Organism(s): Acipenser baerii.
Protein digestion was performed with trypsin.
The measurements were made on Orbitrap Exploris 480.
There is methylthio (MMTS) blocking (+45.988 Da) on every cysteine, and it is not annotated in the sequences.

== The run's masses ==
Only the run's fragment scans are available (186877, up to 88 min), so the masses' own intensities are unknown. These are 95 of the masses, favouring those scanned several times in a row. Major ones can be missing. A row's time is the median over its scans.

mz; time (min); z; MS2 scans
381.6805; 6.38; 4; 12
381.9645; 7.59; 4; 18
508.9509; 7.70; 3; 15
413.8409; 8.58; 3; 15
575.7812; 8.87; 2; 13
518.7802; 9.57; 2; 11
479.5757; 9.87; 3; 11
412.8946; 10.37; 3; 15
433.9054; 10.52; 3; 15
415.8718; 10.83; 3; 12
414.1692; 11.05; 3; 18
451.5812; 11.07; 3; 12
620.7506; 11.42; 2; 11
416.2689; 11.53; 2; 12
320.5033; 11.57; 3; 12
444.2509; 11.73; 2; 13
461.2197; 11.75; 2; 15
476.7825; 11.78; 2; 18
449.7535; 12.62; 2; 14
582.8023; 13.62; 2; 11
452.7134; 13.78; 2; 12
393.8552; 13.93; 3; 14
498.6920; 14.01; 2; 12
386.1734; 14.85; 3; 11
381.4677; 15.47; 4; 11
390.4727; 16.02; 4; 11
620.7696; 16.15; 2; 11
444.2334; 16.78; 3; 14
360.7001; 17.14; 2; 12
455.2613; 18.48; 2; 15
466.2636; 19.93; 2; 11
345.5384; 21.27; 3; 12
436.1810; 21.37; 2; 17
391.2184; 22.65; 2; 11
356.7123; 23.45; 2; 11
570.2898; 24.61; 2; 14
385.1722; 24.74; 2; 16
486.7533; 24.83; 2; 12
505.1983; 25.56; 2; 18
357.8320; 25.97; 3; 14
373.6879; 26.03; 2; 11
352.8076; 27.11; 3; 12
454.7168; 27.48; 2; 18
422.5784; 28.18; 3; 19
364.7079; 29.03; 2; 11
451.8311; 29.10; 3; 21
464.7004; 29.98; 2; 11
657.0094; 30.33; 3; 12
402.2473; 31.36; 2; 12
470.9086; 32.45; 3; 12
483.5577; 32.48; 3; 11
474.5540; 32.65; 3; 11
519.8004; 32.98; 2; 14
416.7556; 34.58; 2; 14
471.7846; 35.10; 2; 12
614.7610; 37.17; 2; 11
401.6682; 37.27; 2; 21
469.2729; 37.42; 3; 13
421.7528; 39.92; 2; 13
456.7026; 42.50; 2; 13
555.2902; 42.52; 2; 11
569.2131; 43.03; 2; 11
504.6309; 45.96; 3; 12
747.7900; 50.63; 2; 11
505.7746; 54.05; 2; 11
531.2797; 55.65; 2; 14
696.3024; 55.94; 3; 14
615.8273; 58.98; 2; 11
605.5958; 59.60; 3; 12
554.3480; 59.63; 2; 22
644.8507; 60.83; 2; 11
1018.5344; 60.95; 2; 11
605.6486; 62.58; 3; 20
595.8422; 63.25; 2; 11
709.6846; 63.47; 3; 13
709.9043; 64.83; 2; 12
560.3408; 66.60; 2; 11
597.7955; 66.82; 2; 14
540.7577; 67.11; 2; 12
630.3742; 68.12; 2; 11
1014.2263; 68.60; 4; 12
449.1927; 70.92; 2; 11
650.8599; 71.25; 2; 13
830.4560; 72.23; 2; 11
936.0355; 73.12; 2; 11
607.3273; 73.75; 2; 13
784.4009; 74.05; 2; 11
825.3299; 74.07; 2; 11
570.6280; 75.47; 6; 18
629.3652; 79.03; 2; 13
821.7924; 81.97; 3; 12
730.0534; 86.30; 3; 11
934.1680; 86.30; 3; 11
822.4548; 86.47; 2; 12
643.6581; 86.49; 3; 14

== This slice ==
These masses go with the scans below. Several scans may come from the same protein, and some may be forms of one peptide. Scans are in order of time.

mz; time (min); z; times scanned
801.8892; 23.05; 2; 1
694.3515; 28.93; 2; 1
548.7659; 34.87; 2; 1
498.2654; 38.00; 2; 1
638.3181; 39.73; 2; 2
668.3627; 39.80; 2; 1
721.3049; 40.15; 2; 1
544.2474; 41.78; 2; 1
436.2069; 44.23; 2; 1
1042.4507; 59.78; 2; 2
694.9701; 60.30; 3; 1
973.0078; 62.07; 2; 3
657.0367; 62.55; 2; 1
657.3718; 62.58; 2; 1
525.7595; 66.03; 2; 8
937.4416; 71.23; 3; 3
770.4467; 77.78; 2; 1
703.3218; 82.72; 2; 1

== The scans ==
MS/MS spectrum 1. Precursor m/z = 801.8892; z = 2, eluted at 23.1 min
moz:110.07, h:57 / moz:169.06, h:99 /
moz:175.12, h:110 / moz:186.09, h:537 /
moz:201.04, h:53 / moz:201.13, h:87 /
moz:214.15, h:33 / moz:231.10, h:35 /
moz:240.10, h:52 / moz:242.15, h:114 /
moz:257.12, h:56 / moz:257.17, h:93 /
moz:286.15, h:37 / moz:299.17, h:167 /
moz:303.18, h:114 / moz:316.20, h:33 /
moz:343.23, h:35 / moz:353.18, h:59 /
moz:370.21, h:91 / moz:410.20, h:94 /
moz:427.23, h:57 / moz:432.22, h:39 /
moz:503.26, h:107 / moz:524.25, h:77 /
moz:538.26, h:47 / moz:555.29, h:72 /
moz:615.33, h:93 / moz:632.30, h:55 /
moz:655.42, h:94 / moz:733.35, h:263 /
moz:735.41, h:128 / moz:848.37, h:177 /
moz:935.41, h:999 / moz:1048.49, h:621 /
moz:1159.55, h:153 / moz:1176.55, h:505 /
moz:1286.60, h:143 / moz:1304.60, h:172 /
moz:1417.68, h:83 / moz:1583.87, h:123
Top candidate: GQLQQISDTEAEQR, probability 99%
Protein: Lysosomal dipeptide transporter MFSD1 (EOD39_7090, A0A444U859, Acipenser ruthenus)
Peak annotations:
| m/z | ion |
|---|---|
| 175.12 | y1 |
| 303.18 | y2 |
| 432.22 | y3 |
| 503.26 | y4 |
| 632.30 | y5 |
| 733.35 | y6 |
| 848.37 | y7 |
| 935.41 | y8 |
| 1048.49 | y9 |
| 1176.55 | y10 |
| 1304.60 | y11 |
| 1417.68 | y12 |
| 186.09 | b2 |
| 299.17 | b3 |
| 427.23 | b4 |
| 555.29 | b5 |
| 286.15 | y2-NH3 |
| 1286.60 | y11-H2O |
| 169.06 | b2-NH3 |
| 410.20 | b4-NH3 |
| 538.26 | b5-NH3 |
| 214.15 | internal QL-CO |
| 231.10 | internal TE |
| 242.15 | internal QL |
| 257.12 | internal QQ |
| 370.21 | internal QLQ |

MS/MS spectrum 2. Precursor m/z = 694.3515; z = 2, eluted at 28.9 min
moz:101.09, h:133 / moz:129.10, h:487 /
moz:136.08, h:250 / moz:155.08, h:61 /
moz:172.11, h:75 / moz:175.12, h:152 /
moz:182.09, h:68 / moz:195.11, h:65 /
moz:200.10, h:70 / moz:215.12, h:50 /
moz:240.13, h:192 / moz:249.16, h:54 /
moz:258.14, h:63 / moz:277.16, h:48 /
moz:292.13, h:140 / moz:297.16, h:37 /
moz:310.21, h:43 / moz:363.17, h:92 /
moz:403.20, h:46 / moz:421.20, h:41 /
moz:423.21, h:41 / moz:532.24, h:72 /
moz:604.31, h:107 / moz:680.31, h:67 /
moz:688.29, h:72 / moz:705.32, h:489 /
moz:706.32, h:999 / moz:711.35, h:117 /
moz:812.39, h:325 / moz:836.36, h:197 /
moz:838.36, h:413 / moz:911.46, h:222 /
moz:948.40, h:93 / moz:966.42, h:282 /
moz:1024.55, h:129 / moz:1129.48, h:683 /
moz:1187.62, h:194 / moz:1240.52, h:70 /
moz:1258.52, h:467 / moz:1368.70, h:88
Top candidate: QAYLVTGQTYSR via the M+1 peak, probability 99%
Protein: Adenylosuccinate lyase (AOXY_G33933, A0AAD8CH23, Acipenser oxyrinchus)
Peak annotations:
| m/z | ion |
|---|---|
| 175.12 | y1 |
| 711.35 | y6 |
| 812.39 | y7 |
| 911.46 | y8 |
| 1024.55 | y9 |
| 200.10 | b2 |
| 363.17 | b3 |
| 182.09 | b2-H2O |
| 172.11 | a2 |
| 240.13 | internal VTG-H2O |
| 258.14 | internal VTG |
| 136.08 | imm(Y) |

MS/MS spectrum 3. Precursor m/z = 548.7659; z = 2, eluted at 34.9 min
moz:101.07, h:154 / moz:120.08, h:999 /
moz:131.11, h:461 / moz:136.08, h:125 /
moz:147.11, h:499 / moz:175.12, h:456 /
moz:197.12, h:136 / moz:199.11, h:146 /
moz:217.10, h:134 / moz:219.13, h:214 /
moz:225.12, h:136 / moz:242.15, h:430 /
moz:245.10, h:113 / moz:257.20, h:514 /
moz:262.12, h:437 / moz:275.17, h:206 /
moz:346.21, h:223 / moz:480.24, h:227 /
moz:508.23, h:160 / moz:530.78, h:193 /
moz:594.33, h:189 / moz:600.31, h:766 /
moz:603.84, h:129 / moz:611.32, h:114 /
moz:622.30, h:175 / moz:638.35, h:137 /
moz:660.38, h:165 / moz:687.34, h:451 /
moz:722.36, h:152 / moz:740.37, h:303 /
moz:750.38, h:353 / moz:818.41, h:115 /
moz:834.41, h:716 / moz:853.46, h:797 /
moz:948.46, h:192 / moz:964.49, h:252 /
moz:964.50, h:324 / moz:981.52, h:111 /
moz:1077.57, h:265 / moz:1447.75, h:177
Top candidate: FNFSPEQAR via the M+1 peak, probability 99%
Protein: Lysosomal dipeptide transporter MFSD1 (EOD39_7090, A0A444U859, Acipenser ruthenus)
Peak annotations:
| m/z | ion |
|---|---|
| 175.12 | y1 |
| 600.31 | y5 |
| 687.34 | y6 |
| 834.41 | y7 |
| 948.46 | y8 |
| 262.12 | b2 |
| 101.07 | imm(Q) |
| 120.08 | imm(F) |

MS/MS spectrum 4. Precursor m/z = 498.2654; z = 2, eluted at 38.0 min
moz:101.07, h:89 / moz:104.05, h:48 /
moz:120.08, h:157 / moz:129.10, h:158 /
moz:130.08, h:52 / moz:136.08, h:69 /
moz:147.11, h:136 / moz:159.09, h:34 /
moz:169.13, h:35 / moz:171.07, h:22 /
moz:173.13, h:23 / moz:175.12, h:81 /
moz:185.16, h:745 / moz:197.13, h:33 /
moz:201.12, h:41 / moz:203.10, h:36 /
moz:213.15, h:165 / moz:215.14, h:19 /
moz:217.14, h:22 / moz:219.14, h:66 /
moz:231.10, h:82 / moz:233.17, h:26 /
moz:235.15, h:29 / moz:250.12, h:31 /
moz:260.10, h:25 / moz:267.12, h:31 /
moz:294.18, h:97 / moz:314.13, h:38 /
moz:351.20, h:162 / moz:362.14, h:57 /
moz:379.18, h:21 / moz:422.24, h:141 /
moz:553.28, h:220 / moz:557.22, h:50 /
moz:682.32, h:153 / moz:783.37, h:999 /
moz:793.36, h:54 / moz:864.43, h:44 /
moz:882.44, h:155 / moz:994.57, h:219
Top candidate: LVTEMAGFK, probability 99%
Protein: Adenylosuccinate lyase (AOXY_G33933, A0AAD8CH23, Acipenser oxyrinchus)
Peak annotations:
| m/z | ion |
|---|---|
| 147.11 | y1 |
| 294.18 | y2 |
| 351.20 | y3 |
| 422.24 | y4 |
| 553.28 | y5 |
| 682.32 | y6 |
| 783.37 | y7 |
| 882.44 | y8 |
| 129.10 | y1-H2O |
| 864.43 | y8-H2O |
| 185.16 | a2 |
| 173.13 | internal VT-CO |
| 201.12 | internal VT |
| 203.10 | internal TE-CO |
| 231.10 | internal TE |
| 260.10 | internal MAG |
| 362.14 | internal TEM |
| 104.05 | imm(M) |
| 120.08 | imm(F) |

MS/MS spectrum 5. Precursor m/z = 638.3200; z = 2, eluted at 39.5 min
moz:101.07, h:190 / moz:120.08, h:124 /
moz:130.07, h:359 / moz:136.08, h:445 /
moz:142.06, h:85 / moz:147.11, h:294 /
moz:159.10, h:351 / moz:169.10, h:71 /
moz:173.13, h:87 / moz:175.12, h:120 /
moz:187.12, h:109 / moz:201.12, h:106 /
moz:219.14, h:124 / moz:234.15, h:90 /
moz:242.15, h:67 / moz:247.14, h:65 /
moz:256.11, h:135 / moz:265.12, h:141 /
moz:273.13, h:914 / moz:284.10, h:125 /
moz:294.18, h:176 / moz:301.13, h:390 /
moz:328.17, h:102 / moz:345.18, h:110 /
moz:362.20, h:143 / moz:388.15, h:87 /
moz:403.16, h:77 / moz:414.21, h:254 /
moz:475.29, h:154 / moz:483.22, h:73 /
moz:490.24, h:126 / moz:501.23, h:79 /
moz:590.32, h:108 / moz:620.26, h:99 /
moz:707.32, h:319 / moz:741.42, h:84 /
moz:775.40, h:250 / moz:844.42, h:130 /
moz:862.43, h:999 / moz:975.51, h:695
Top candidate: NWLSGQDLQSK, probability 99%
Protein: NADH dehydrogenase [ubiquinone] 1 alpha subcomplex subunit 7 (NDUFA7, A0AAD8CST8, Acipenser oxyrinchus)
Peak annotations:
| m/z | ion |
|---|---|
| 147.11 | y1 |
| 234.15 | y2 |
| 362.20 | y3 |
| 475.29 | y4 |
| 590.32 | y5 |
| 775.40 | y7 |
| 862.43 | y8 |
| 975.51 | y9 |
| 301.13 | b2 |
| 414.21 | b3 |
| 345.18 | y3-NH3 |
| 844.42 | y8-H2O |
| 284.10 | b2-NH3 |
| 273.13 | a2 |
| 173.13 | internal LS-CO |
| 201.12 | internal LS |
| 242.15 | internal LQ |
| 388.15 | internal SGQD |
| 101.07 | imm(Q) |

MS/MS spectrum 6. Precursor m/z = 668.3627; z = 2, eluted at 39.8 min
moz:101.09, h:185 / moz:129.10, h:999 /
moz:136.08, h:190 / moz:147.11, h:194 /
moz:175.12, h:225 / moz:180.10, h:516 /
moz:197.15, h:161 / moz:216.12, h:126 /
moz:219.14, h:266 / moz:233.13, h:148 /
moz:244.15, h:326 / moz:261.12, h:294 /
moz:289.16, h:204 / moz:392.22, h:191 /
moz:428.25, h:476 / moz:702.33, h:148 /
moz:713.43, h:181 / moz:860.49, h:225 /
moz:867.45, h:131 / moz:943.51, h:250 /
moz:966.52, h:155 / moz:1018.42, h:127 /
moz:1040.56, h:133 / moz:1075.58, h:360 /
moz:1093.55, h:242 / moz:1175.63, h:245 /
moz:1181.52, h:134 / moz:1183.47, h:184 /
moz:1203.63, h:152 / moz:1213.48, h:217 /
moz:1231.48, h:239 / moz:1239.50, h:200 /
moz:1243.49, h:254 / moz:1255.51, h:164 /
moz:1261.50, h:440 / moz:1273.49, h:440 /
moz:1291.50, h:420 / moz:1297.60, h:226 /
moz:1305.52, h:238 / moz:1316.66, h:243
Top candidate: KLELSKDEPYL via the M+1 peak, probability 50%
Protein: NADH dehydrogenase [ubiquinone] 1 alpha subcomplex subunit 7 (NDUFA7, A0AAD8CST8, Acipenser oxyrinchus), if the peptide is right
Peak annotations:
| m/z | ion |
|---|---|
| 392.22 | y3 |
| 1093.55 | y9 |
| 943.51 | b8 |
| 1040.56 | b9 |
| 1203.63 | b10 |
| 1175.63 | a10 |
| 136.08 | imm(Y) |

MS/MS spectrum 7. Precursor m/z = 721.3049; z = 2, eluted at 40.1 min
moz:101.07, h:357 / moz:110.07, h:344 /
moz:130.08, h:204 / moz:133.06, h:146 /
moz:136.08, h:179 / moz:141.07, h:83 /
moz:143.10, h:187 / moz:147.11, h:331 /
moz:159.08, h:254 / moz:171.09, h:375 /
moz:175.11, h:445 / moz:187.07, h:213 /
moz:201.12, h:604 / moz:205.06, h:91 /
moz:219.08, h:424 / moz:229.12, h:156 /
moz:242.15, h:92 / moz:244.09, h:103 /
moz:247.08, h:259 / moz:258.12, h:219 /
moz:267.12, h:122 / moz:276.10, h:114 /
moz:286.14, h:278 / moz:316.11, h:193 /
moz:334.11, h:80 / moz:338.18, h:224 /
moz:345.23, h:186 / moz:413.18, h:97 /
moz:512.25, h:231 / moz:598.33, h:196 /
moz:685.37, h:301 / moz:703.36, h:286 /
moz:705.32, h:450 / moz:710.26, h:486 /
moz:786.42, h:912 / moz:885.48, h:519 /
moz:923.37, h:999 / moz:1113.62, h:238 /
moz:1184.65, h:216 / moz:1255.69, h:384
Top candidate: unknown

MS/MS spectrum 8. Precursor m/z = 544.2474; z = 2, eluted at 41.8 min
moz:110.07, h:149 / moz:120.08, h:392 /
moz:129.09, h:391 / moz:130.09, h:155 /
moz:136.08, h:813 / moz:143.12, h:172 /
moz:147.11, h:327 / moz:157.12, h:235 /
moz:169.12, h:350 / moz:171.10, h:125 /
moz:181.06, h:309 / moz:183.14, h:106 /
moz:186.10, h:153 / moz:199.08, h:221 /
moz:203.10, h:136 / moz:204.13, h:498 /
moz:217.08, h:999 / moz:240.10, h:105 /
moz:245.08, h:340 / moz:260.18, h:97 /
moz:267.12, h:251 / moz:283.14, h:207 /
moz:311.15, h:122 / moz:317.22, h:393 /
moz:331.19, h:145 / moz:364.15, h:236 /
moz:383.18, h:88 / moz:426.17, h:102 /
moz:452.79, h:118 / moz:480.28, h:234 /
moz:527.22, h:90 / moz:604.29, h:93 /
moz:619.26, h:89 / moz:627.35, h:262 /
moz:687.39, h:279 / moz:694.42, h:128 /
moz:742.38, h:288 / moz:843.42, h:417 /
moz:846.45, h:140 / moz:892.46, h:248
Top candidate: DETDFYLGK, probability 90%
Protein: Large ribosomal subunit protein eL33 (EOD39_7496, A0A444U6M1, Acipenser ruthenus)
Peak annotations:
| m/z | ion |
|---|---|
| 147.11 | y1 |
| 204.13 | y2 |
| 317.22 | y3 |
| 480.28 | y4 |
| 627.35 | y5 |
| 742.38 | y6 |
| 843.42 | y7 |
| 245.08 | b2 |
| 217.08 | a2 |
| 364.15 | internal TDF |
| 426.17 | internal DFY |
| 527.22 | internal TDFY |
| 120.08 | imm(F) |
| 136.08 | imm(Y) |

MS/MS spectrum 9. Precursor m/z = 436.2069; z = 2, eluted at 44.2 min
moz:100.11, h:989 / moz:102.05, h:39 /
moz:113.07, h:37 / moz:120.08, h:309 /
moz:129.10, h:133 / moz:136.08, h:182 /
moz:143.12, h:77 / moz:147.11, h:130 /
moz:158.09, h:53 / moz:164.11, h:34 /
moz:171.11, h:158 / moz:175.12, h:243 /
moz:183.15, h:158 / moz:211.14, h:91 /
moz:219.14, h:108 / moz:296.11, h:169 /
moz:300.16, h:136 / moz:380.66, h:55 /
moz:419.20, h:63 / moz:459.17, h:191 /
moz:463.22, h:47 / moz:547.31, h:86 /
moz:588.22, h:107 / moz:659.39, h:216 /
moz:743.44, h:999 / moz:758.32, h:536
Top candidate: IGLEYCK, probability 99%
Protein: Putative ubiquitin carboxyl-terminal hydrolase FAF-X (EOD39_4244, A0A662Z183, Acipenser ruthenus)
Peak annotations:
| m/z | ion |
|---|---|
| 147.11 | y1 |
| 296.11 | y2 |
| 459.17 | y3 |
| 588.22 | y4 |
| 758.32 | y6 |
| 171.11 | b2 |
| 129.10 | y1-H2O |
| 143.12 | a2 |
| 300.16 | internal GLE |
| 463.22 | internal GLEY |
| 136.08 | imm(Y) |

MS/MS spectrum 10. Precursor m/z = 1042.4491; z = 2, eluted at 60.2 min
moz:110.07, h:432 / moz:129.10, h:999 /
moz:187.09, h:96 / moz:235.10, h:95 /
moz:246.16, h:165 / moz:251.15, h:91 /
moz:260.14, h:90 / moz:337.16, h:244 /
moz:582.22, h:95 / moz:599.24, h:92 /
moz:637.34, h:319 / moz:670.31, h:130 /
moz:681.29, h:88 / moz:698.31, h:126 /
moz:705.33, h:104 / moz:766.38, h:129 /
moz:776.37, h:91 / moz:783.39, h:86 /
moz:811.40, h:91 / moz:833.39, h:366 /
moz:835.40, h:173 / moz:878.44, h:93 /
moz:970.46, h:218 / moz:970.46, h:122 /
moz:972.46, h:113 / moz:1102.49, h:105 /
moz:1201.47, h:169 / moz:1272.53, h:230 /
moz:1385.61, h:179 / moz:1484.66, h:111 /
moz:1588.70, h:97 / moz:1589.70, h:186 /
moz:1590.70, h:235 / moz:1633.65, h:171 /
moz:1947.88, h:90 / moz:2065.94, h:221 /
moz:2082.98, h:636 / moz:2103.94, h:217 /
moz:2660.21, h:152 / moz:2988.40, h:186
Top candidate: QAHLCVLAGNCDEPMYVK via the M+1 peak, probability 90%
Protein: 40S ribosomal protein S12 (EOD39_10083, A0A662YU17, Acipenser ruthenus)
Peak annotations:
| m/z | ion |
|---|---|
| 637.34 | y5 |
| 766.38 | y6 |
| 1201.47 | y10 |
| 1484.66 | y13 |
| 1633.65 | y14 |
| 337.16 | b3 |
| 599.24 | b5 |
| 698.31 | b6 |
| 811.40 | b7 |
| 129.10 | y1-H2O |
| 582.22 | b5-NH3 |
| 681.29 | b6-NH3 |
| 110.07 | imm(H) |

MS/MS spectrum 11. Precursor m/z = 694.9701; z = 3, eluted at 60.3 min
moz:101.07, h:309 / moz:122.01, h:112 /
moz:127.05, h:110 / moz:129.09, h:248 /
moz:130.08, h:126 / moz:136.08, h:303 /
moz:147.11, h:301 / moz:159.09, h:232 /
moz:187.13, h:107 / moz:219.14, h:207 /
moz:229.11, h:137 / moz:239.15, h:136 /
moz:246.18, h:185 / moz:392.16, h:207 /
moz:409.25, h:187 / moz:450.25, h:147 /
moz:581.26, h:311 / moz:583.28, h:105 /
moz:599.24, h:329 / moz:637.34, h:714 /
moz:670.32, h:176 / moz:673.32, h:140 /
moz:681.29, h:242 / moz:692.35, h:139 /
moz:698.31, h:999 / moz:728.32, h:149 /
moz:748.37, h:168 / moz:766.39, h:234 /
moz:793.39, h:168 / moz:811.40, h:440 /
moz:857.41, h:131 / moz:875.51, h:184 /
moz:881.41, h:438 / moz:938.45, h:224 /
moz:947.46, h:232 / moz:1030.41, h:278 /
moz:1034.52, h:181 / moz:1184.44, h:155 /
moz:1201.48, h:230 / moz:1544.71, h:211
Top candidate: QAHLCVLAGNCDEPMYVK, probability 99%
Protein: 40S ribosomal protein S12 (EOD39_10083, A0A662YU17, Acipenser ruthenus)
Peak annotations:
| m/z | ion |
|---|---|
| 147.11 | y1 |
| 246.18 | y2 |
| 409.25 | y3 |
| 637.34 | y5 |
| 766.39 | y6 |
| 881.41 | y7 |
| 1030.41 | y8 |
| 1201.48 | y10 |
| 450.25 | b4 |
| 599.24 | b5 |
| 698.31 | b6 |
| 811.40 | b7 |
| 130.08 | y1-NH3 |
| 748.37 | y6-H2O |
| 1184.44 | y10-NH3 |
| 681.29 | b6-NH3 |
| 793.39 | b7-H2O |
| 101.07 | a1 |
| 670.32 | a6 |
| 136.08 | imm(Y) |

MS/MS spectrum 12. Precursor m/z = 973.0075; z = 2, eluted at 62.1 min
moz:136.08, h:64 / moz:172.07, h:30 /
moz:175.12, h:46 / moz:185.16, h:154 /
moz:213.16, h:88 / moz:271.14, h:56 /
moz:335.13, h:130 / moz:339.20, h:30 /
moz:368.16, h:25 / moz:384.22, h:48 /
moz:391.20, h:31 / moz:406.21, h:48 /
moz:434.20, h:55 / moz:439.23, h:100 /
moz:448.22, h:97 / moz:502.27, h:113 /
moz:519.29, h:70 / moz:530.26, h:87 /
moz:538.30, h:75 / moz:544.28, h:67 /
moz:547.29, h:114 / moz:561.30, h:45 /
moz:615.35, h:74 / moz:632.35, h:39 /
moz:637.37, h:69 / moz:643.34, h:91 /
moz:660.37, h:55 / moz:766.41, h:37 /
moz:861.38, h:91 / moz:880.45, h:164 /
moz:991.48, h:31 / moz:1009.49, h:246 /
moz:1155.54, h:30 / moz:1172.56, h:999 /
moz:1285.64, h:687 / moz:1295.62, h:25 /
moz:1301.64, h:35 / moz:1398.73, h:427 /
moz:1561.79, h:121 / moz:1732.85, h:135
Top candidate: IVGNYLIYENEVVYTR, probability 75%
Peak annotations:
| m/z | ion |
|---|---|
| 175.12 | y1 |
| 439.23 | y3 |
| 538.30 | y4 |
| 637.37 | y5 |
| 766.41 | y6 |
| 880.45 | y7 |
| 1009.49 | y8 |
| 1172.56 | y9 |
| 1285.64 | y10 |
| 1398.73 | y11 |
| 1561.79 | y12 |
| 1732.85 | y14 |
| 213.16 | b2 |
| 384.22 | b4 |
| 547.29 | b5 |
| 660.37 | b6 |
| 991.48 | y8-H2O |
| 530.26 | b5-NH3 |
| 643.34 | b6-NH3 |
| 185.16 | a2 |
| 519.29 | a5 |
| 172.07 | internal GN |
| 271.14 | internal VGN |
| 335.13 | internal GNY |
| 391.20 | internal NYL |
| 434.20 | internal VGNY |
| 448.22 | internal GNYL |
| 136.08 | imm(Y) |

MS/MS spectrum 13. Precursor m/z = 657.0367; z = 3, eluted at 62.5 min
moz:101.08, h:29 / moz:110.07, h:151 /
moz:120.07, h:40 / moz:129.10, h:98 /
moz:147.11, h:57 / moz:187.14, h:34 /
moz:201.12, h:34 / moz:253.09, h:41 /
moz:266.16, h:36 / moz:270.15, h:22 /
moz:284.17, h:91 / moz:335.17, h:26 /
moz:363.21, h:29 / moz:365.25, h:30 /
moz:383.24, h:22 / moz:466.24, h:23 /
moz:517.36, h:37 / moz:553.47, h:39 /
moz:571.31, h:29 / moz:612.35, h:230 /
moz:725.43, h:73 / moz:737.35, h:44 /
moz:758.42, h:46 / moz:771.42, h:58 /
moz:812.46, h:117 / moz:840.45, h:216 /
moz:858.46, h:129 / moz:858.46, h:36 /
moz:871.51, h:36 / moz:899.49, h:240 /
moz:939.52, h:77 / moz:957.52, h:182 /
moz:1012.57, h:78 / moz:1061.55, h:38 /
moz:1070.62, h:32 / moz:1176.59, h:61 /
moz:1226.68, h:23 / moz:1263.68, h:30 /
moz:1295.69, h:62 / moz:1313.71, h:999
Top candidate: KVDIDSLSVLSSLGATVHK, probability 99%
Protein: Adenylosuccinate lyase (AOXY_G33933, A0AAD8CH23, Acipenser oxyrinchus)
Peak annotations:
| m/z | ion |
|---|---|
| 284.17 | y2 |
| 383.24 | y3 |
| 612.35 | y6 |
| 725.43 | y7 |
| 812.46 | y8 |
| 899.49 | y9 |
| 1012.57 | y10 |
| 571.31 | b5 |
| 771.42 | b7 |
| 858.46 | b8 |
| 957.52 | b9 |
| 1070.62 | b10 |
| 129.10 | y1-H2O |
| 266.16 | y2-H2O |
| 840.45 | b8-H2O |
| 939.52 | b9-H2O |
| 201.12 | internal SL |
| 110.07 | imm(H) |

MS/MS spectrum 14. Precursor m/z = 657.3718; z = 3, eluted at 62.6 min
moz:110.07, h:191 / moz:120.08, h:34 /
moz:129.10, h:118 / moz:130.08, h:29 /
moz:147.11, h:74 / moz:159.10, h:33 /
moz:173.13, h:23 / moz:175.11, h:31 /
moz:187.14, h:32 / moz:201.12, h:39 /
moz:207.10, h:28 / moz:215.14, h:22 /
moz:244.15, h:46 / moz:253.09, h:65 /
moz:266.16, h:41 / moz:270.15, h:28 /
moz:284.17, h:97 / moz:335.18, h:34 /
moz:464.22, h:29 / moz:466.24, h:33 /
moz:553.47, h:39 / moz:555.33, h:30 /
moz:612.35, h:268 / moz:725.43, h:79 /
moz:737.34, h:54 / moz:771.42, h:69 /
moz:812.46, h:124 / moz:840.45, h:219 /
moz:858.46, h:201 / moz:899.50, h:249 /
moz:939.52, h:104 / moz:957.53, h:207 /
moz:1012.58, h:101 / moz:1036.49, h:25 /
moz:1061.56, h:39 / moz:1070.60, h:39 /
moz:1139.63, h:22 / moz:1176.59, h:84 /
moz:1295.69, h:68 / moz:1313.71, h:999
Top candidate: KVDIDSLSVLSSLGATVHK via the M+1 peak, probability 99%
Protein: Adenylosuccinate lyase (AOXY_G33933, A0AAD8CH23, Acipenser oxyrinchus)
Peak annotations:
| m/z | ion |
|---|---|
| 147.11 | y1 |
| 284.17 | y2 |
| 555.33 | y5 |
| 612.35 | y6 |
| 725.43 | y7 |
| 812.46 | y8 |
| 899.50 | y9 |
| 1012.58 | y10 |
| 771.42 | b7 |
| 858.46 | b8 |
| 957.53 | b9 |
| 1070.60 | b10 |
| 266.16 | y2-H2O |
| 840.45 | b8-H2O |
| 939.52 | b9-H2O |
| 1139.63 | b11-H2O |
| 173.13 | internal SL-CO |
| 201.12 | internal SL |
| 110.07 | imm(H) |

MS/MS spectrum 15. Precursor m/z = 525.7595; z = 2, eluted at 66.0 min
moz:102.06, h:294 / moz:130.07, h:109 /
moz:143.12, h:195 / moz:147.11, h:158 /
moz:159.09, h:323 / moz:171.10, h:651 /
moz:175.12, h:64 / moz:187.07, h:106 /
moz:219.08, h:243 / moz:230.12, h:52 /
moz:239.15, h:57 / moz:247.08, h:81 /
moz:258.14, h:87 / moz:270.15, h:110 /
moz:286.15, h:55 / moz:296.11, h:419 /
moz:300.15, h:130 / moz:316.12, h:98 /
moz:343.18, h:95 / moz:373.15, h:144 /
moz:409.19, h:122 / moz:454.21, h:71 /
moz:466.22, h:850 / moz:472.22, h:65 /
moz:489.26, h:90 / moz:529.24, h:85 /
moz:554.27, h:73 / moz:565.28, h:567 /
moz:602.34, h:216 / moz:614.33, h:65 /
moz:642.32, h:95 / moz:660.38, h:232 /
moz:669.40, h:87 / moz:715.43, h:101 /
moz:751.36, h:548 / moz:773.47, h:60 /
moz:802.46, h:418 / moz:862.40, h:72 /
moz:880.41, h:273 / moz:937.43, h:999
Top candidate: LGEWVGLCK, probability 99%
Protein: 40S ribosomal protein S12 (EOD39_10083, A0A662YU17, Acipenser ruthenus)
Peak annotations:
| m/z | ion |
|---|---|
| 147.11 | y1 |
| 296.11 | y2 |
| 409.19 | y3 |
| 466.22 | y4 |
| 565.28 | y5 |
| 751.36 | y6 |
| 880.41 | y7 |
| 937.43 | y8 |
| 300.15 | b3 |
| 642.32 | b6 |
| 862.40 | y7-H2O |
| 143.12 | a2 |
| 614.33 | a6 |
| 187.07 | internal GE |
| 286.15 | internal WV |
| 343.18 | internal WVG |
| 373.15 | internal GEW |
| 472.22 | internal GEWV |
| 102.06 | imm(E) |

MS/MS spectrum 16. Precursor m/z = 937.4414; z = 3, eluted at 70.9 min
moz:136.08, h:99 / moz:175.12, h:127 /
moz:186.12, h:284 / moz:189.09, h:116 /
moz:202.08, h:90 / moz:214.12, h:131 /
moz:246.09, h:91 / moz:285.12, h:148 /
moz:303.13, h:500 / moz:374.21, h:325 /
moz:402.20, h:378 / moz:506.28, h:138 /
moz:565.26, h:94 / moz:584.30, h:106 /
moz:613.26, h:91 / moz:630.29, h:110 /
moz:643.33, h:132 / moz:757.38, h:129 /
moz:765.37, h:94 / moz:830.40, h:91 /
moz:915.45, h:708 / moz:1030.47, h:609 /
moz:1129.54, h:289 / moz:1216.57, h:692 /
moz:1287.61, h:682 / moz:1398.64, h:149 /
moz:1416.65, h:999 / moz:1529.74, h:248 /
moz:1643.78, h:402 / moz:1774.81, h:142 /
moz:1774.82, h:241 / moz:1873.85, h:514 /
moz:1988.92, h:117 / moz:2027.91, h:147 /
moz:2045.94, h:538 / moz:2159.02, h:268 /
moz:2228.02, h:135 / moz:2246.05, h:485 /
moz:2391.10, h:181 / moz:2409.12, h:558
Top candidate: TSNVYSLGDVMNIEASVDGTNHMSLR, probability 99%
Protein: Zona pellucida sperm-binding protein 3 (A0A345CI04, Acipenser ruthenus)
Peak annotations:
| m/z | ion |
|---|---|
| 175.12 | y1 |
| 506.28 | y4 |
| 643.33 | y5 |
| 757.38 | y6 |
| 915.45 | y8 |
| 1030.47 | y9 |
| 1129.54 | y10 |
| 1216.57 | y11 |
| 1287.61 | y12 |
| 1416.65 | y13 |
| 1529.74 | y14 |
| 1643.78 | y15 |
| 1774.82 | y16 |
| 1988.92 | y18 |
| 2045.94 | y19 |
| 2159.02 | y20 |
| 2246.05 | y21 |
| 2409.12 | y22 |
| 189.09 | b2 |
| 303.13 | b3 |
| 402.20 | b4 |
| 565.26 | b5 |
| 765.37 | b7 |
| 1398.64 | y13-H2O |
| 2027.91 | y19-H2O |
| 2391.10 | y22-H2O |
| 285.12 | b3-H2O |
| 186.12 | internal NV-CO |
| 214.12 | internal NV |
| 136.08 | imm(Y) |

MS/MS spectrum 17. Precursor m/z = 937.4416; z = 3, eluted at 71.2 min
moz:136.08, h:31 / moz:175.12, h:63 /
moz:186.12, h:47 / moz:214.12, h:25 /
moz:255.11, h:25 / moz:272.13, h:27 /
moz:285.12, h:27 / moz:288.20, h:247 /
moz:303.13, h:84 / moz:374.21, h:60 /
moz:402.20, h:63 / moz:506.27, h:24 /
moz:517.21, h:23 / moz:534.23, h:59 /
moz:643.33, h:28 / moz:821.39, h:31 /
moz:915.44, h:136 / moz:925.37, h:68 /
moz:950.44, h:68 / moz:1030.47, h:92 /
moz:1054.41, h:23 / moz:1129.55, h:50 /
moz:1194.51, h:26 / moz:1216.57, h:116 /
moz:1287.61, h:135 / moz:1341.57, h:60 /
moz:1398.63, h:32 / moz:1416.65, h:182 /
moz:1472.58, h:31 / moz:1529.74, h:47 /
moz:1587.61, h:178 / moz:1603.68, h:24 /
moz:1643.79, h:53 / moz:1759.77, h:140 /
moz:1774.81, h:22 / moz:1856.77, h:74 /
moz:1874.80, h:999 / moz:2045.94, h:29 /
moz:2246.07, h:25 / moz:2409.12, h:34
The same precursor as scan 16 and at about the same time. The peaks in common include that scan's y12, y13, y14, y15, y16, y19, y21 and y22.
Top candidate: TSNVYSLGDVMNIEASVDGTNHMSLR, probability 99%
Protein: Zona pellucida sperm-binding protein 3 (A0A345CI04, Acipenser ruthenus)
Peak annotations:
| m/z | ion |
|---|---|
| 175.12 | y1 |
| 288.20 | y2 |
| 506.27 | y4 |
| 643.33 | y5 |
| 915.44 | y8 |
| 1030.47 | y9 |
| 1129.55 | y10 |
| 1216.57 | y11 |
| 1287.61 | y12 |
| 1416.65 | y13 |
| 1529.74 | y14 |
| 1643.79 | y15 |
| 1774.81 | y16 |
| 2045.94 | y19 |
| 2246.07 | y21 |
| 2409.12 | y22 |
| 303.13 | b3 |
| 402.20 | b4 |
| 1398.63 | y13-H2O |
| 285.12 | b3-H2O |
| 186.12 | internal NV-CO |
| 214.12 | internal NV |
| 136.08 | imm(Y) |

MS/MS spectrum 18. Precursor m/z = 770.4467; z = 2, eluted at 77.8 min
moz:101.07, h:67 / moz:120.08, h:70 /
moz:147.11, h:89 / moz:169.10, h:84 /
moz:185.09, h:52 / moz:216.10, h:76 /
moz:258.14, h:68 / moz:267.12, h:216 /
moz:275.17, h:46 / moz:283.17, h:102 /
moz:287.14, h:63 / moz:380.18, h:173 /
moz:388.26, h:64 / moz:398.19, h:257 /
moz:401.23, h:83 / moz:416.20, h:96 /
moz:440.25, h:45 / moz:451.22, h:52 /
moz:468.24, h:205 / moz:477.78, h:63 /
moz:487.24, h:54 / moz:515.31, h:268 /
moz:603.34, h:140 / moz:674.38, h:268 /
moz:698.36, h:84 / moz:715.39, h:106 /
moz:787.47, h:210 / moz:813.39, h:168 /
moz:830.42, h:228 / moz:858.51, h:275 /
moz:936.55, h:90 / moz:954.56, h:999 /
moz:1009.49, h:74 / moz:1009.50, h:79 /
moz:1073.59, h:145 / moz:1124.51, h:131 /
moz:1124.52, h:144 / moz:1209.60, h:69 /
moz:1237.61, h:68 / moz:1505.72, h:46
Top candidate: no confident match

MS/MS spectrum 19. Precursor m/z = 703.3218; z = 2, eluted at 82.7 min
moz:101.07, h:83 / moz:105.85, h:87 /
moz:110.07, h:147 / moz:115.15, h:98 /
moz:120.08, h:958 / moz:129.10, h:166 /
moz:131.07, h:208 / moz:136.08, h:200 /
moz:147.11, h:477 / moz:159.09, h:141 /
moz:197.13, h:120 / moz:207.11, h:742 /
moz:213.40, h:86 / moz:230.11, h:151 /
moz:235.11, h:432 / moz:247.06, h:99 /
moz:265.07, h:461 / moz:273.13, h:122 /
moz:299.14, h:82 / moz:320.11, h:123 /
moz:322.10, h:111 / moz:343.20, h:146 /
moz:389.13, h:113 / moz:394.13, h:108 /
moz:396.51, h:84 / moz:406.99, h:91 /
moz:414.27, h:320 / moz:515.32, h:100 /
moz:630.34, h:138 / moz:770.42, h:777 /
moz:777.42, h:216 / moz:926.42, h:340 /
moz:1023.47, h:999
Top candidate: SFFPCFDTPAVK via the M+1 peak, probability 99%
Protein: Large ribosomal subunit protein eL33 (EOD39_7496, A0A444U6M1, Acipenser ruthenus)
Peak annotations:
| m/z | ion |
|---|---|
| 414.27 | y4 |
| 515.32 | y5 |
| 630.34 | y6 |
| 777.42 | y7 |
| 926.42 | y8 |
| 1023.47 | y9 |
| 235.11 | b2 |
| 129.10 | y1-H2O |
| 207.11 | a2 |
| 120.08 | imm(F) |

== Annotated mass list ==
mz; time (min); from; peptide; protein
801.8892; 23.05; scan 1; GQLQQISDTEAEQR; Lysosomal dipeptide transporter MFSD1 (A0A444U859)
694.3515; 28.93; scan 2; QAYLVTGQTYSR via the M+1 peak; Adenylosuccinate lyase (A0AAD8CH23)
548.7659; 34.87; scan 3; FNFSPEQAR via the M+1 peak; Lysosomal dipeptide transporter MFSD1 (A0A444U859)
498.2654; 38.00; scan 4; LVTEMAGFK; Adenylosuccinate lyase (A0AAD8CH23)
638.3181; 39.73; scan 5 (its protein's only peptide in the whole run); NWLSGQDLQSK; NDUFA7 (rests on one peptide)
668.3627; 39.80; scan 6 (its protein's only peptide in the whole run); KLELSKDEPYL via the M+1 peak (uncertain); NDUFA7, if the peptide is right (rests on one peptide)
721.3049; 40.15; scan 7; unknown; -
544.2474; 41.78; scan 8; DETDFYLGK; Large ribosomal subunit protein eL33 (A0A444U6M1)
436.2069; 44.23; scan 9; IGLEYCK; Putative ubiquitin carboxyl-terminal hydrolase FAF-X (A0A662Z183)
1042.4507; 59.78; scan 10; QAHLCVLAGNCDEPMYVK via the M+1 peak; 40S ribosomal protein S12 (A0A662YU17)
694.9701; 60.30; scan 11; QAHLCVLAGNCDEPMYVK; 40S ribosomal protein S12 (A0A662YU17)
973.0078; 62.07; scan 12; IVGNYLIYENEVVYTR (uncertain); -
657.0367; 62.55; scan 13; KVDIDSLSVLSSLGATVHK; Adenylosuccinate lyase (A0AAD8CH23)
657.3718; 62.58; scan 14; KVDIDSLSVLSSLGATVHK via the M+1 peak; Adenylosuccinate lyase (A0AAD8CH23)
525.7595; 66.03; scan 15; LGEWVGLCK; 40S ribosomal protein S12 (A0A662YU17)
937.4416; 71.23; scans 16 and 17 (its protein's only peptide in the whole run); TSNVYSLGDVMNIEASVDGTNHMSLR; Zona pellucida sperm-binding protein 3 (A0A345CI04) (rests on one peptide)
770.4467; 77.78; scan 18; unknown; -
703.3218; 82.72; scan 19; SFFPCFDTPAVK via the M+1 peak; Large ribosomal subunit protein eL33 (A0A444U6M1)

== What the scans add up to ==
- Scans 1 and 3: 2 peptides of Lysosomal dipeptide transporter MFSD1 (EOD39_7090, A0A444U859, Acipenser ruthenus). These scans cover residues 261-269 and 423-436 of its 476 residues.
- Scans 2, 4, 13 and 14: 3 peptides of Adenylosuccinate lyase (AOXY_G33933, A0AAD8CH23, Acipenser oxyrinchus). These scans cover residues 230-269 of its 300 residues.
- Scans 8 and 19: 2 peptides of Large ribosomal subunit protein eL33 (EOD39_7496, A0A444U6M1, Acipenser ruthenus). These scans cover residues 37-45 and 1852-1863 of its 2275 residues.
- Scans 10, 11 and 15: 2 peptides of 40S ribosomal protein S12 (EOD39_10083, A0A662YU17, Acipenser ruthenus). These scans cover residues 46-63 and 85-93 of its 132 residues.